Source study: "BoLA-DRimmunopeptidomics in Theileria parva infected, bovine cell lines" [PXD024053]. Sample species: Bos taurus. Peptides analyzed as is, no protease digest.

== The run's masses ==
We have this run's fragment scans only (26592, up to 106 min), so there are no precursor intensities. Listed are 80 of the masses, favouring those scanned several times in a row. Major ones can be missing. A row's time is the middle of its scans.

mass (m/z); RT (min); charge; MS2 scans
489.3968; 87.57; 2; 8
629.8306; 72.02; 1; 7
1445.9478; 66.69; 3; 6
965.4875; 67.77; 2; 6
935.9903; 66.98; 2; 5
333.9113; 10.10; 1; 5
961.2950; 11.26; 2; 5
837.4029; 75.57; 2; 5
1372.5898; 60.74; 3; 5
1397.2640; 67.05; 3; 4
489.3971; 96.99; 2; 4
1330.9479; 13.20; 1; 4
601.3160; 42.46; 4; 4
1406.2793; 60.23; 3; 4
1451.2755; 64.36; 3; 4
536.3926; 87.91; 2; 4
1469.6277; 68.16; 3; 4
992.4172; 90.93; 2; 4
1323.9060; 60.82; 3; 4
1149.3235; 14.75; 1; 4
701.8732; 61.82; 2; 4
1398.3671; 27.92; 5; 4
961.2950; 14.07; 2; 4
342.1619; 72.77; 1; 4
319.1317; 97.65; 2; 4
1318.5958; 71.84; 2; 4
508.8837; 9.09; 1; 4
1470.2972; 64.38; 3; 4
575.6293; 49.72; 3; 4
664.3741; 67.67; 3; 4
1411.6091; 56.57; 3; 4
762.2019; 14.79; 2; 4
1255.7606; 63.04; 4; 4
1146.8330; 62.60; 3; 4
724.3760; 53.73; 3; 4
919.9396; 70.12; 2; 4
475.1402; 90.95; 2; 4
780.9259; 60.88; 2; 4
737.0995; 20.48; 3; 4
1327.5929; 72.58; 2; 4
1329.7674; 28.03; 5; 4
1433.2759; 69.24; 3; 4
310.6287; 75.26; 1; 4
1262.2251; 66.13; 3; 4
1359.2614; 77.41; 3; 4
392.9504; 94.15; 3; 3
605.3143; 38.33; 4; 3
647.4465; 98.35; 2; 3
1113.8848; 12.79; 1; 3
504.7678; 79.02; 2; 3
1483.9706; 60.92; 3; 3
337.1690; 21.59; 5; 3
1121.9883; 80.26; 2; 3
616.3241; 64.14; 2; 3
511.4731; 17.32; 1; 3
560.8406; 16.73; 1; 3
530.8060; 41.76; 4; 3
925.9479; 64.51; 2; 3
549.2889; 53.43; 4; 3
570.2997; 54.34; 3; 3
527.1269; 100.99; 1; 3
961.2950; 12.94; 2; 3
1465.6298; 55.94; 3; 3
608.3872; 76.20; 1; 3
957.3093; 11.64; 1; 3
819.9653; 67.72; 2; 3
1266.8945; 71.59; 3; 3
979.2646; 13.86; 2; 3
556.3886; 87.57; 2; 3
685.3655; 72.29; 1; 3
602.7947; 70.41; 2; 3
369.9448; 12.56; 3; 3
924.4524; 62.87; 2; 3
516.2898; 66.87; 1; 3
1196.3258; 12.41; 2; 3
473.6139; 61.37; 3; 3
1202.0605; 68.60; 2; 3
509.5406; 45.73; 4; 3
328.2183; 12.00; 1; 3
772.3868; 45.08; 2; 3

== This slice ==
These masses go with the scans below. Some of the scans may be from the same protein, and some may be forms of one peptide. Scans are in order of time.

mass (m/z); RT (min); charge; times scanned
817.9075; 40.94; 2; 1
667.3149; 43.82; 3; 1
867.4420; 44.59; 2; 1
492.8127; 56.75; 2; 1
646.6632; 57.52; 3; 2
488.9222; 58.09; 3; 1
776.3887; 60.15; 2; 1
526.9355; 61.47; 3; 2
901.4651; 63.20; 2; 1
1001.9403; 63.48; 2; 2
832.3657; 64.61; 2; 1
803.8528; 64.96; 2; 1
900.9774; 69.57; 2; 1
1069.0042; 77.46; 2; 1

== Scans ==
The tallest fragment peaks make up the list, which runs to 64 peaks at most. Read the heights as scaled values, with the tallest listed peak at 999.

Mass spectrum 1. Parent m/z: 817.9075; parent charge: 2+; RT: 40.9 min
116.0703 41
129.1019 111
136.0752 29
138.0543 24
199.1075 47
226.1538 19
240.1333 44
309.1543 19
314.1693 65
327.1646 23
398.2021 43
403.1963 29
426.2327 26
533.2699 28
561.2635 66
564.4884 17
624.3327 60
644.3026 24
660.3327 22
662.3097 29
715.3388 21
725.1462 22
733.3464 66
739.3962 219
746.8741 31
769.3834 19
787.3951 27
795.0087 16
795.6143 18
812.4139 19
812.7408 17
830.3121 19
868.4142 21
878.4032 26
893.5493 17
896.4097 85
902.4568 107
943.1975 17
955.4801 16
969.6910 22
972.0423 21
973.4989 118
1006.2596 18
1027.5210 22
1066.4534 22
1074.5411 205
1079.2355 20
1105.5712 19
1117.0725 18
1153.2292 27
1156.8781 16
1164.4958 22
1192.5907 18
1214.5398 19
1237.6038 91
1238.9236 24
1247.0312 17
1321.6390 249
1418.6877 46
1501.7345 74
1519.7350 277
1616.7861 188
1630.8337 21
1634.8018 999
Peak annotations:
- 116.0703: y1
- 314.1693: y3
- 739.3962: y7
- 902.4568: y8
- 973.4989: y9
- 1074.5411: y10
- 1237.6038: y11
- 240.1333: b2
- 327.1646: b3
- 398.2021: b4
- 561.2635: b5
- 662.3097: b6
- 733.3464: b7
- 896.4097: b8
- 1192.5907: b11
- 1321.6390: b12
- 1418.6877: b13
- 1519.7350: b14
- 199.1075: y2-18
- 624.3327: y6-18
- 955.4801: y9-18
- 309.1543: b3-18
- 644.3026: b6-18
- 715.3388: b7-18
- 878.4032: b8-18
- 1501.7345: b14-18
- 533.2699: a5
- 868.4142: a8
- 1634.8018: prec
- 226.1538: int(PK)
- 426.2327: int(PKAE)
- 136.0752: immonium Y
Peptide call: (pyro)-QKSAYTAYPKAEPTP
Posterior probability: 99%
Close rivals: -
Protein: Hepatocyte growth factor-regulated tyrosine kinase substrate (HGS, Q0V8S0)

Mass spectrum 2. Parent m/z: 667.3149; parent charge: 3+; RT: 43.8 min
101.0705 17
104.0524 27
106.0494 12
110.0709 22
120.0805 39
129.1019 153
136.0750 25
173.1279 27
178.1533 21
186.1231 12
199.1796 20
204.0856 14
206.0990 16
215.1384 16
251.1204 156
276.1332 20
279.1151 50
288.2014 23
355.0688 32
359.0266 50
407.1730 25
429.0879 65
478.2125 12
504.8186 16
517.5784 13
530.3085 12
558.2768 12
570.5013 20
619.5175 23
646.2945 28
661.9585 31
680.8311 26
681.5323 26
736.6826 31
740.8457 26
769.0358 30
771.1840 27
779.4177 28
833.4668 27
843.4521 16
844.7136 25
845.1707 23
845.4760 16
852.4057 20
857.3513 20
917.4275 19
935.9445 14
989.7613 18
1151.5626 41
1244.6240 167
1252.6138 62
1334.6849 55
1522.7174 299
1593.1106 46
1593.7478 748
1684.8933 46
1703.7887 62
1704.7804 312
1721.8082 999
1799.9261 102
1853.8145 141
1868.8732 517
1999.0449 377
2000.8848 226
Peak annotations:
- 1244.6240: y10
- 1522.7174: y12
- 1593.7478: y13
- 1721.8082: y14
- 1868.8732: y15
- 279.1151: b2
- 407.1730: b3
- 478.2125: b4
- 1703.7887: y14-18
- 1704.7804: y14-17
- 852.4057: y14-18^2
- 251.1204: a2
- 276.1332: int(FQ)
- 101.0705: immonium Q
- 104.0524: immonium M
- 110.0709: immonium H
- 120.0805: immonium F
- 136.0750: immonium Y
Peptide call: MFQAYDFRQHYRPSPG
Posterior probability: 90%
Close rivals: -
Protein: 2'-5' oligoadenylate synthase (OAS1Y, F1MV66)

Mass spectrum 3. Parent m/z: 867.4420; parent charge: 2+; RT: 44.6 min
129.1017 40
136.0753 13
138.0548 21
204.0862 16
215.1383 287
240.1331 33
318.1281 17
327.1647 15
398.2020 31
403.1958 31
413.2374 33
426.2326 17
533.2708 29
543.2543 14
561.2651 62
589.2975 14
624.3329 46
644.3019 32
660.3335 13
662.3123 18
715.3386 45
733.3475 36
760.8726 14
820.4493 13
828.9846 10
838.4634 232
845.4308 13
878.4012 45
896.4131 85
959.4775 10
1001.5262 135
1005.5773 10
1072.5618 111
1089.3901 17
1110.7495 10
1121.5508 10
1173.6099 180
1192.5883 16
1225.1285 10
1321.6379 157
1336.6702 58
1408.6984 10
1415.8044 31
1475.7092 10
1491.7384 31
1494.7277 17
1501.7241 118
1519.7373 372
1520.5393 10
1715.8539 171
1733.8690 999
Compared with scan 1, the neutral mass is about 99.07 Da heavier. The peaks in common include that scan's b4, b5, b6, b7, b8, b11, b12 and b14. Moved by the same mass: scan 1's y1 to 215.1383 (y2 here), y3 to 413.2374 (y4 here), y7 to 838.4634 (y8 here), y8 to 1001.5262 (y9 here), y9 to 1072.5618 (y10 here).
Peak annotations:
- 215.1383: y2
- 413.2374: y4
- 838.4634: y8
- 1001.5262: y9
- 1072.5618: y10
- 1173.6099: y11
- 1336.6702: y12
- 1494.7277: y14
- 240.1331: b2
- 327.1647: b3
- 398.2020: b4
- 561.2651: b5
- 662.3123: b6
- 733.3475: b7
- 896.4131: b8
- 1121.5508: b10
- 1192.5883: b11
- 1321.6379: b12
- 1519.7373: b14
- 820.4493: y8-18
- 543.2543: b5-18
- 644.3019: b6-18
- 715.3386: b7-18
- 878.4012: b8-18
- 1501.7241: b14-18
- 533.2708: a5
- 1491.7384: a14
- 1733.8690: prec
- 426.2326: int(PKAE)
- 624.3329: int(PKAEPT)
- 136.0753: immonium Y
Peptide call: (pyro)-QKSAYTAYPKAEPTPV
Posterior probability: 99%
Close rivals: -
Protein: Hepatocyte growth factor-regulated tyrosine kinase substrate (HGS, Q0V8S0)

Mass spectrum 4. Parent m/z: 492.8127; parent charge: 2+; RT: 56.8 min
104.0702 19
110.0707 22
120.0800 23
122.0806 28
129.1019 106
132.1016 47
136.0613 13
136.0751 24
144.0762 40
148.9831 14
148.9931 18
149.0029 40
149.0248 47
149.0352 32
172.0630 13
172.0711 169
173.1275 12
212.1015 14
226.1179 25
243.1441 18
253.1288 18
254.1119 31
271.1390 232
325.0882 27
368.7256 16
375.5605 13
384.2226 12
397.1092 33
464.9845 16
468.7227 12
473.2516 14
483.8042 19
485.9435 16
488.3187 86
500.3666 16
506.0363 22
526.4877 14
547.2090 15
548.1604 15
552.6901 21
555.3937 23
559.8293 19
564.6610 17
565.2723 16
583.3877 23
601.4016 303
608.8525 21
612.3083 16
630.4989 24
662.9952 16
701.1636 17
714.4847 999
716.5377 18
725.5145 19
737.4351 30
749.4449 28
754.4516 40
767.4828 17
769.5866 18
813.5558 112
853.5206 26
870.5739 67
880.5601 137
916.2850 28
Peak annotations:
- 132.1016: y1
- 488.3187: y4
- 601.4016: y5
- 714.4847: y6
- 813.5558: y7
- 870.5739: y8
- 172.0711: b2
- 271.1390: b3
- 384.2226: b4
- 754.4516: b7
- 853.5206: b8
- 583.3877: y5-18
- 253.1288: b3-18
- 254.1119: b3-17
- 737.4351: b7-17
- 368.7256: b7-18^2
- 144.0762: a2
- 243.1441: a3
- 483.8042: prec-18^2
Peptide call: NGVLLRTVL
Posterior probability: 98%
Close rivals: -
Protein: Splicing factor 3B subunit 3 (SF3B3, A0JN52)

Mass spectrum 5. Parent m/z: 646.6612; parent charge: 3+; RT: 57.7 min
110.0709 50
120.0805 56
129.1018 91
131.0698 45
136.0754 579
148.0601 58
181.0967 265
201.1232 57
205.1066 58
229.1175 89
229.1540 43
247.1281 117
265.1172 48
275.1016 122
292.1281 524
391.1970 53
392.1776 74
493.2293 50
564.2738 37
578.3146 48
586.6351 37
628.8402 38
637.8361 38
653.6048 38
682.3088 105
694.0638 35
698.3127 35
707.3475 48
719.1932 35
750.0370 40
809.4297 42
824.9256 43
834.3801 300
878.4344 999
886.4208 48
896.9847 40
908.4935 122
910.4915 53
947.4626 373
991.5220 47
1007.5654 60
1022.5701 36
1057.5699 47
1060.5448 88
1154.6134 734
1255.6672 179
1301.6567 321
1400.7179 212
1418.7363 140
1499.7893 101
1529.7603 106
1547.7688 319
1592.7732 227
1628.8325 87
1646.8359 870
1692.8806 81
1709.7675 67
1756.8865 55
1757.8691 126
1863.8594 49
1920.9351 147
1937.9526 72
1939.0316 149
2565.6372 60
Peak annotations:
- 148.0601: y1
- 247.1281: y2
- 910.4915: y8
- 1057.5699: y9
- 1154.6134: y10
- 1255.6672: y11
- 1418.7363: y12
- 1547.7688: y13
- 1646.8359: y14
- 292.1281: b2
- 391.1970: b3
- 1592.7732: b13
- 229.1175: y2-18
- 1400.7179: y12-18
- 1529.7603: y13-18
- 1628.8325: y14-18
- 1756.8865: y15-18
- 1757.8691: y15-17
- 275.1016: b2-17
- 1937.9526: prec
- 265.1172: int(YT)
- 392.1776: int(VEY)
- 493.2293: int(VEYT)
- 110.0709: immonium H
- 120.0805: immonium F
- 136.0754: immonium Y
Peptide call: YQVEYTPFEKGLHVVE
Posterior probability: 99%
Close rivals: -
Protein: Filamin B (FLNB, E1BKX7)
Probable co-eluting peptide: YPKADMQILPVSGEFSR, 3+, precursor 646.67. Ions: y6 682.3088, b7 834.3801, y8 878.4344, b8 947.4626, y9 991.5220, b9 1060.5448

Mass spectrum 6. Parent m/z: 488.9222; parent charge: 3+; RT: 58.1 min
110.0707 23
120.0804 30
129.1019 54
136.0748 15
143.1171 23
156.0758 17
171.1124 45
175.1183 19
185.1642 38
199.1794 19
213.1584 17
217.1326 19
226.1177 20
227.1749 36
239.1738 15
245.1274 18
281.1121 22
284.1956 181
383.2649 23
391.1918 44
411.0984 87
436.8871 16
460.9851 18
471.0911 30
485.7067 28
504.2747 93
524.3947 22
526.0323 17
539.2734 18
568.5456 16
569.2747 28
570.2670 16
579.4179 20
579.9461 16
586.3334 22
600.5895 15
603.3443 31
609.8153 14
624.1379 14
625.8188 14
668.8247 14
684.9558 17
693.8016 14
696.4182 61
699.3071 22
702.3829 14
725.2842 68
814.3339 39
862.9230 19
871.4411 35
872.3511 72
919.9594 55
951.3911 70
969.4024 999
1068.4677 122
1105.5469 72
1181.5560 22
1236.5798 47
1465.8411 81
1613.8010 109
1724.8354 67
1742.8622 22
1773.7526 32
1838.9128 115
Peak annotations:
- 156.0758: y1
- 725.2842: y6
- 872.3511: y7
- 969.4024: y8
- 1068.4677: y9
- 1181.5560: y10
- 171.1124: b2
- 284.1956: b3
- 951.3911: y8-18
- 143.1171: a2
- 185.1642: int(LV-28)
- 199.1794: int(IL-28)
- 213.1584: int(LV)
- 217.1326: int(PF-28)
- 227.1749: int(IL)
- 245.1274: int(PF)
- 383.2649: int(GILV)
- 570.2670: int(PFTSH)
- 699.3071: int(PFTSHE)
- 110.0707: immonium H
- 120.0804: immonium F
Peptide call: IGILVPFTSHEDH
Posterior probability: 99%
Close rivals: -
Protein: Splicing factor 3B subunit 3 (SF3B3, A0JN52)

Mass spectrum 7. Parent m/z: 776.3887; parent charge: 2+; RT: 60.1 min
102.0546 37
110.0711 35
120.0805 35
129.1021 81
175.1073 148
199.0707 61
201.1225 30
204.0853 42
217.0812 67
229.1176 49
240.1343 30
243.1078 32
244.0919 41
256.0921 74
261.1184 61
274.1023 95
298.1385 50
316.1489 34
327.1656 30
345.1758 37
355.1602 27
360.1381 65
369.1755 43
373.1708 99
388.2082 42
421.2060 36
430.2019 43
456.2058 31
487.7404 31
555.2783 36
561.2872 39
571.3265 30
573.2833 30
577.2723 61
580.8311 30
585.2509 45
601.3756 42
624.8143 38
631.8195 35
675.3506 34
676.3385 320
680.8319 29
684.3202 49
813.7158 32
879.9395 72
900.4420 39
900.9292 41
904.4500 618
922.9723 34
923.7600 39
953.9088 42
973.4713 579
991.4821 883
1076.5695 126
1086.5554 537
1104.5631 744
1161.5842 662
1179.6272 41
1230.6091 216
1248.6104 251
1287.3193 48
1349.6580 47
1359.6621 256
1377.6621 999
Peak annotations:
- 175.1073: y2
- 561.2872: y6
- 430.2019: b4
- 577.2723: b5
- 676.3385: b6
- 388.2082: b7^2
- 904.4500: b8
- 991.4821: b9
- 1104.5631: b10
- 1161.5842: b11
- 1248.6104: b12
- 624.8143: b12^2
- 1377.6621: b13
- 373.1708: y4-18
- 973.4713: b9-18
- 1086.5554: b10-18
- 1230.6091: b12-18
- 1359.6621: b13-18
- 1076.5695: a10
- 1349.6580: a13
- 199.0707: int(ES-18)
- 201.1225: int(SI)
- 217.0812: int(ES)
- 229.1176: int(VE)
- 256.0921: int(SAD-18)
- 274.1023: int(SAD)
- 298.1385: int(VES-18)
- 316.1489: int(VES)
- 345.1758: int(SIGS)
- 102.0546: immonium E
- 120.0805: immonium F
Peptide call: RSADFVVESIGSEVG
Posterior probability: 99%
Close rivals: -
Protein: Filamin B (FLNB, E1BKX7)

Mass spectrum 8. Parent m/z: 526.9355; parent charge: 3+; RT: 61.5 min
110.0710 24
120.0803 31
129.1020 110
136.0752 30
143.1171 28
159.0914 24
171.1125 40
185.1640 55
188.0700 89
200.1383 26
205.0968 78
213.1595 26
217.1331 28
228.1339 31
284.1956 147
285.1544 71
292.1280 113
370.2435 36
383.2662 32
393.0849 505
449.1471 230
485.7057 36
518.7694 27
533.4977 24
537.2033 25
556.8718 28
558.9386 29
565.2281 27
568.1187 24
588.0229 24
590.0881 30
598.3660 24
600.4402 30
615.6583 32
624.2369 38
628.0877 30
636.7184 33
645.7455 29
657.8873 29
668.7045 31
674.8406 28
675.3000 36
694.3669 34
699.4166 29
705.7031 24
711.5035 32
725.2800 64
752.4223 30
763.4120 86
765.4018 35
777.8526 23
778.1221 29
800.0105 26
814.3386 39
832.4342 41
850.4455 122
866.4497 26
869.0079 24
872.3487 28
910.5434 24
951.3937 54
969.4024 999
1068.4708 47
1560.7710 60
Against scan 6, the neutral mass is about 114.04 Da heavier. Shared peaks include scan 6's y6, y7, y8 and y9. Moved by the same mass: that scan's b2 to 285.1544 (b4 here).
Peak annotations:
- 537.2033: y4
- 624.2369: y5
- 725.2800: y6
- 872.3487: y7
- 969.4024: y8
- 1068.4708: y9
- 228.1339: b3
- 285.1544: b4
- 951.3937: y8-18
- 200.1383: a3
- 284.1956: int(IGI)
- 383.2662: int(GILV)
- 110.0710: immonium H
- 120.0803: immonium F
Peptide call: GGIGILVPFTSHEDH
Posterior probability: 99%
Close rivals: -
Protein: Splicing factor 3B subunit 3 (SF3B3, A0JN52)

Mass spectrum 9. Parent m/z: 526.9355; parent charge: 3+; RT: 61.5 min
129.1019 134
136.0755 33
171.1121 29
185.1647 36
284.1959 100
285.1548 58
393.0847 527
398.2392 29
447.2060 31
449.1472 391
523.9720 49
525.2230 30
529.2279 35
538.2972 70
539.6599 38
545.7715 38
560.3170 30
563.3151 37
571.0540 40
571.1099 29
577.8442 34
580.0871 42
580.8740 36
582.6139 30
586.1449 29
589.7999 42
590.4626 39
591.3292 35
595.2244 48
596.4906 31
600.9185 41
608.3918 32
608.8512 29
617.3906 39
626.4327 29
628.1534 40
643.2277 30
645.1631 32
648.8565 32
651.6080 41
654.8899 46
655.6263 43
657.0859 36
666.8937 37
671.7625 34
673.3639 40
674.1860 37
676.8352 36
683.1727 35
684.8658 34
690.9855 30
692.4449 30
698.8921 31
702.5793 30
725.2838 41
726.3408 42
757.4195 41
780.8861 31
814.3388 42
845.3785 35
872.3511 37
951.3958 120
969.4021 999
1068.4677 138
Same precursor as scan 8 and at about the same time. Recurring here: scan 8's b4, y6, y7, y8 and y9.
Peak annotations:
- 725.2838: y6
- 872.3511: y7
- 969.4021: y8
- 1068.4677: y9
- 285.1548: b4
- 398.2392: b5
- 951.3958: y8-18
- 284.1959: int(IGI)
Peptide call: GGIGILVPFTSHEDH
Posterior probability: 90%
Close rivals: -
Protein: Splicing factor 3B subunit 3 (SF3B3, A0JN52)

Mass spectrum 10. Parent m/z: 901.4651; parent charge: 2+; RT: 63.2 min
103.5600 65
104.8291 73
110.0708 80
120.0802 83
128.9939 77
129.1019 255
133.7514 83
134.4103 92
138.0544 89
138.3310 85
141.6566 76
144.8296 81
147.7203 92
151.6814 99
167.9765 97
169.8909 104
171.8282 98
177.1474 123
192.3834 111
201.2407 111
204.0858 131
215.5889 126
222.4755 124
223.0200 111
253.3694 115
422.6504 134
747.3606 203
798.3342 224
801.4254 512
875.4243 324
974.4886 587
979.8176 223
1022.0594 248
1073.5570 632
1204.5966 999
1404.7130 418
Peak annotations:
- 747.3606: y7
- 875.4243: y8
- 974.4886: y9
- 1073.5570: y10
- 1204.5966: y11
- 1404.7130: y13
Peptide call: NSPVSIMVVQSEIGDAR
Posterior probability: 90%
Close rivals: -
Protein: Filamin B (FLNB, E1BKX7)

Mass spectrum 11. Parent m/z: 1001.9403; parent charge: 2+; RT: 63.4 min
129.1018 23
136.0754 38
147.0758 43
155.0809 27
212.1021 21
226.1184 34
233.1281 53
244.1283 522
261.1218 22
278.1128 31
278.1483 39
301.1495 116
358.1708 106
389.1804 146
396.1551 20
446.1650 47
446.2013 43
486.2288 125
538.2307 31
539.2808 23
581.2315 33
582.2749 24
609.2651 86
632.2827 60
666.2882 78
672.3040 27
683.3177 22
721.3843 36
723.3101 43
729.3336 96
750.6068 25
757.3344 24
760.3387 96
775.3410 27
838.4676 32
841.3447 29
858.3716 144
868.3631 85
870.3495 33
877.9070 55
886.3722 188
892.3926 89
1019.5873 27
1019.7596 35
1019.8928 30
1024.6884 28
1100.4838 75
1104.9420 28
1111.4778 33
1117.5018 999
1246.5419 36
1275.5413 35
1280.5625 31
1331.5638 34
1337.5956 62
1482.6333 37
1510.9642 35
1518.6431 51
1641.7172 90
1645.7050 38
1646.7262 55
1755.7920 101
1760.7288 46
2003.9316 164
Peak annotations:
- 147.0758: y1
- 244.1283: y2
- 301.1495: y3
- 358.1708: y4
- 486.2288: y5
- 672.3040: y6
- 729.3336: y7
- 892.3926: y8
- 1117.5018: y10
- 1280.5625: y11
- 1337.5956: y12
- 278.1128: b3
- 538.2307: b5
- 666.2882: b6
- 723.3101: b7
- 886.3722: b8
- 1111.4778: b10
- 1331.5638: b12
- 1645.7050: b14
- 226.1184: y2-18
- 1100.4838: y10-17
- 868.3631: b8-18
- 858.3716: a8
- 155.0809: int(GP)
- 212.1021: int(GGP)
- 233.1281: int(YP-28)
- 261.1218: int(YP)
- 389.1804: int(PYQ)
- 446.2013: int(PYQG)
- 609.2651: int(PYQGY)
- 632.2827: int(PQYGW)
- 760.3387: int(PQYGWQ)
- 136.0754: immonium Y
Peptide call: GGYPYQGYPQYGWQGGPQ
Posterior probability: 99%
Close rivals: -
Protein: Cysteine-rich and transmembrane domain-containing protein 1 (CYSTM1, Q32LK2)

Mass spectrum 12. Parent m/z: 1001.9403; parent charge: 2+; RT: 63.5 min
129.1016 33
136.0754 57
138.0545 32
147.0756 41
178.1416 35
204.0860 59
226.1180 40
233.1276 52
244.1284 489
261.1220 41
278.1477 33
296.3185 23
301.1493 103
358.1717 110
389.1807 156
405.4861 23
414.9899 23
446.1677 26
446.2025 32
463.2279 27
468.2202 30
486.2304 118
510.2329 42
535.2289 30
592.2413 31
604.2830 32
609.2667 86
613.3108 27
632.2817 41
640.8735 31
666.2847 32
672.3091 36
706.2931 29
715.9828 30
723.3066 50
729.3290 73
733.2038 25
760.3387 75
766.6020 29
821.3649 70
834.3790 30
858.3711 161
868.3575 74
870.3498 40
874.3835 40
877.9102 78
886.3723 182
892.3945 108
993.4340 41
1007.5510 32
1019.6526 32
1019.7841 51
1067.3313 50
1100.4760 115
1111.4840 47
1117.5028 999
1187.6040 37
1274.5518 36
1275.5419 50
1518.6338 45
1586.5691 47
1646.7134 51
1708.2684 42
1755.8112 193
Same precursor as scan 11 and at about the same time. Shared peaks include that scan's y2, y3, y4, y5, y6, y7, y8 and y10.
Peak annotations:
- 147.0756: y1
- 244.1284: y2
- 301.1493: y3
- 358.1717: y4
- 486.2304: y5
- 672.3091: y6
- 729.3290: y7
- 892.3945: y8
- 1117.5028: y10
- 666.2847: b6
- 723.3066: b7
- 886.3723: b8
- 1111.4840: b10
- 1274.5518: b11
- 226.1180: y2-18
- 1100.4760: y10-17
- 868.3575: b8-18
- 858.3711: a8
- 993.4340: prec-17^2
- 233.1276: int(YP-28)
- 261.1220: int(YP)
- 389.1807: int(PYQ)
- 446.2025: int(PYQG)
- 535.2289: int(QYGW)
- 609.2667: int(PYQGY)
- 632.2817: int(PQYGW)
- 760.3387: int(PQYGWQ)
- 136.0754: immonium Y
Peptide call: GGYPYQGYPQYGWQGGPQ
Posterior probability: 99%
Close rivals: -
Protein: Cysteine-rich and transmembrane domain-containing protein 1 (CYSTM1, Q32LK2)

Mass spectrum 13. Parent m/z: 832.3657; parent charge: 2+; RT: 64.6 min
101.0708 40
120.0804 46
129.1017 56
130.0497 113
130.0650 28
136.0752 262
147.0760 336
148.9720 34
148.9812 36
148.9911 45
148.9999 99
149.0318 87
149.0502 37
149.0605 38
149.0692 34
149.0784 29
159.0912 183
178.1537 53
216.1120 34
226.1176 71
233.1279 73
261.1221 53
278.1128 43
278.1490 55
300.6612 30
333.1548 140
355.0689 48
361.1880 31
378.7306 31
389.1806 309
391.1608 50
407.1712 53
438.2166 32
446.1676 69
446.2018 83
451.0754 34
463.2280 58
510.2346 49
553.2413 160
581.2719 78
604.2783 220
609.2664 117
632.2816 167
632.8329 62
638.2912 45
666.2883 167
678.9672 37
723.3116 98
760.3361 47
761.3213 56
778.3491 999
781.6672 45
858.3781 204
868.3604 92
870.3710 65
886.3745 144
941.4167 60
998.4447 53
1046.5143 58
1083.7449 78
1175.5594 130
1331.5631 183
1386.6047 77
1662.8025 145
Against scan 11, the neutral mass is about 339.15 Da lighter. The peaks in common include that scan's b3, b6, b7, b8, b12 and y1. Moved by the same mass: that scan's y6 to 333.1548 (y2 here), y8 to 553.2413 (y4 here), y10 to 778.3491 (y6 here), y11 to 941.4167 (y7 here), y12 to 998.4447 (y8 here).
Peak annotations:
- 147.0760: y1
- 333.1548: y2
- 553.2413: y4
- 778.3491: y6
- 941.4167: y7
- 998.4447: y8
- 1386.6047: y11
- 278.1128: b3
- 666.2883: b6
- 723.3116: b7
- 886.3745: b8
- 1331.5631: b12
- 130.0497: y1-17
- 761.3213: y6-17
- 868.3604: b8-18
- 638.2912: a6
- 858.3781: a8
- 226.1176: int(PQ)
- 233.1279: int(YP-28)
- 261.1221: int(YP)
- 389.1806: int(PYQ)
- 407.1712: int(YGW)
- 446.2018: int(PYQG)
- 609.2664: int(PYQGY)
- 632.2816: int(PQYGW)
- 101.0708: immonium Q
- 136.0752: immonium Y
- 159.0912: immonium W
Peptide call: GGYPYQGYPQYGWQ
Posterior probability: 99%
Close rivals: -
Protein: Cysteine-rich and transmembrane domain-containing protein 1 (CYSTM1, Q32LK2)

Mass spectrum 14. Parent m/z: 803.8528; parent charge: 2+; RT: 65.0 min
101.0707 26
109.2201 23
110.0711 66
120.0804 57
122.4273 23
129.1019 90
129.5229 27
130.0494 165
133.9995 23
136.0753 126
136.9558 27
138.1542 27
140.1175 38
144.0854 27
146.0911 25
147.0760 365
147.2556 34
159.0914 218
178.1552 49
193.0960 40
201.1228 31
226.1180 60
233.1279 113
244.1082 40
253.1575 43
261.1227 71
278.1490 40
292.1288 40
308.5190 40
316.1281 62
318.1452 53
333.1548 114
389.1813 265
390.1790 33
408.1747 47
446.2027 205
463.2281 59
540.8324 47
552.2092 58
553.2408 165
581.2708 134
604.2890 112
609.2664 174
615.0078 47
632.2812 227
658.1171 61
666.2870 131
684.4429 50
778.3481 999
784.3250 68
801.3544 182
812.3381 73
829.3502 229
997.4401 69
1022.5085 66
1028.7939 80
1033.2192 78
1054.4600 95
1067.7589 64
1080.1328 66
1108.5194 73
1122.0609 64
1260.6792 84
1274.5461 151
Compared with scan 13, the neutral mass is about 57.03 Da lighter. Shared peaks include that scan's y1, y2, y4 and y6. Moved by the same mass: that scan's b6 to 609.2664 (b5 here), b7 to 666.2870 (b6 here), b8 to 829.3502 (b7 here), b12 to 1274.5461 (b11 here).
Peak annotations:
- 147.0760: y1
- 333.1548: y2
- 390.1790: y3
- 553.2408: y4
- 778.3481: y6
- 318.1452: b3
- 609.2664: b5
- 666.2870: b6
- 829.3502: b7
- 1054.4600: b9
- 1274.5461: b11
- 130.0494: y1-17
- 316.1281: y2-17
- 193.0960: a2
- 581.2708: a5
- 801.3544: a7
- 226.1180: int(PQ)
- 233.1279: int(YP-28)
- 244.1082: int(GW)
- 261.1227: int(YP)
- 292.1288: int(YQ)
- 389.1813: int(PYQ)
- 446.2027: int(PYQG)
- 632.2812: int(PQYGW)
- 101.0707: immonium Q
- 136.0753: immonium Y
- 159.0914: immonium W
Peptide call: GYPYQGYPQYGWQ
Posterior probability: 98%
Close rivals: -
Protein: Cysteine-rich and transmembrane domain-containing protein 1 (CYSTM1, Q32LK2)

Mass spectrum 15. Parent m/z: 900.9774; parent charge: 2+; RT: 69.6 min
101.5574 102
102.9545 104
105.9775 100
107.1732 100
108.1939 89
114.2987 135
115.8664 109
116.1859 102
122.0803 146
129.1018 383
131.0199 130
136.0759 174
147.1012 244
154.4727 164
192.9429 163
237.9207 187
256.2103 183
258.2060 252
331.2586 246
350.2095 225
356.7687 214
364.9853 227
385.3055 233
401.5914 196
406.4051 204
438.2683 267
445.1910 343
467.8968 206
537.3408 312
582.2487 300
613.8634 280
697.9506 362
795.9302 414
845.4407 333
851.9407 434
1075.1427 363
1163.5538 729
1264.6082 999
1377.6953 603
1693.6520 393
Peak annotations:
- 445.1910: y4
- 582.2487: y5
- 1163.5538: y10
- 1264.6082: y11
- 1377.6953: y12
- 537.3408: b5
- 438.2683: int(PQVI)
Peptide call: VPQVITPEEIIHPDVD
Posterior probability: 90%
Close rivals: -
Protein: Filamin B (FLNB, E1BKX7)

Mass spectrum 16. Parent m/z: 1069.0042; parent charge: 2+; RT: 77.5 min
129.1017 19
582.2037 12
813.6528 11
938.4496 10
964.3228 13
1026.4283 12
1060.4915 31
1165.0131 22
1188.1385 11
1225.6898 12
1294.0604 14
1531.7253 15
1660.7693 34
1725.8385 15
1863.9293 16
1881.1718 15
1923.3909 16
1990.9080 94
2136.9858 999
Peak annotations:
- 1060.4915: b9
- 1531.7253: b13
- 1660.7693: b14
- 938.4496: b16^2
- 1990.9080: b17
- 582.2037: b5-18
- 2136.9858: prec
Peptide call: (pyro)-QEEETLSFIRDSLEKSDQ
Posterior probability: 90%
Close rivals: -
Protein: Exocyst complex component 7 (EXOC7, A0A3Q1MNT5)

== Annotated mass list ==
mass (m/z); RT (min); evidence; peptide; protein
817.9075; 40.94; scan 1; (pyro)-QKSAYTAYPKAEPTP; HGS
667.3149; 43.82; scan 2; MFQAYDFRQHYRPSPG; OAS1Y
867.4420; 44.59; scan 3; (pyro)-QKSAYTAYPKAEPTPV; HGS
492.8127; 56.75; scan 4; NGVLLRTVL; SF3B3
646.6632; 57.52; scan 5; YQVEYTPFEKGLHVVE; FLNB
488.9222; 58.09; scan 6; IGILVPFTSHEDH; SF3B3
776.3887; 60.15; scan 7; RSADFVVESIGSEVG; FLNB
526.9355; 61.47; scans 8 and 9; GGIGILVPFTSHEDH; SF3B3
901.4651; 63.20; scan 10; NSPVSIMVVQSEIGDAR; FLNB
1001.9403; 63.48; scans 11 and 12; GGYPYQGYPQYGWQGGPQ; CYSTM1
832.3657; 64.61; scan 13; GGYPYQGYPQYGWQ; CYSTM1
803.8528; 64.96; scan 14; GYPYQGYPQYGWQ; CYSTM1
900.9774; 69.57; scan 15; VPQVITPEEIIHPDVD; FLNB
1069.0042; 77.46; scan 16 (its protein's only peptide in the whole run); (pyro)-QEEETLSFIRDSLEKSDQ; EXOC7 (rests on one peptide)

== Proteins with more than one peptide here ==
- Scans 1 and 3: 2 peptides of Hepatocyte growth factor-regulated tyrosine kinase substrate (HGS, Q0V8S0). These scans cover residues 282-297 of its 777 residues.
- Scans 4, 6, 8 and 9: 3 peptides of Splicing factor 3B subunit 3 (SF3B3, A0JN52). These scans cover residues 671-679 and 1124-1138 of its 1217 residues.
- Scans 5, 7, 10 and 15: 4 peptides of Filamin B (FLNB, E1BKX7). These scans cover residues 211-226, 566-580, 1290-1305 and 2018-2034 of its 2633 residues.
- Scans 11, 12, 13 and 14: 3 peptides of Cysteine-rich and transmembrane domain-containing protein 1 (CYSTM1, Q32LK2). These scans cover residues 45-62 of its 103 residues.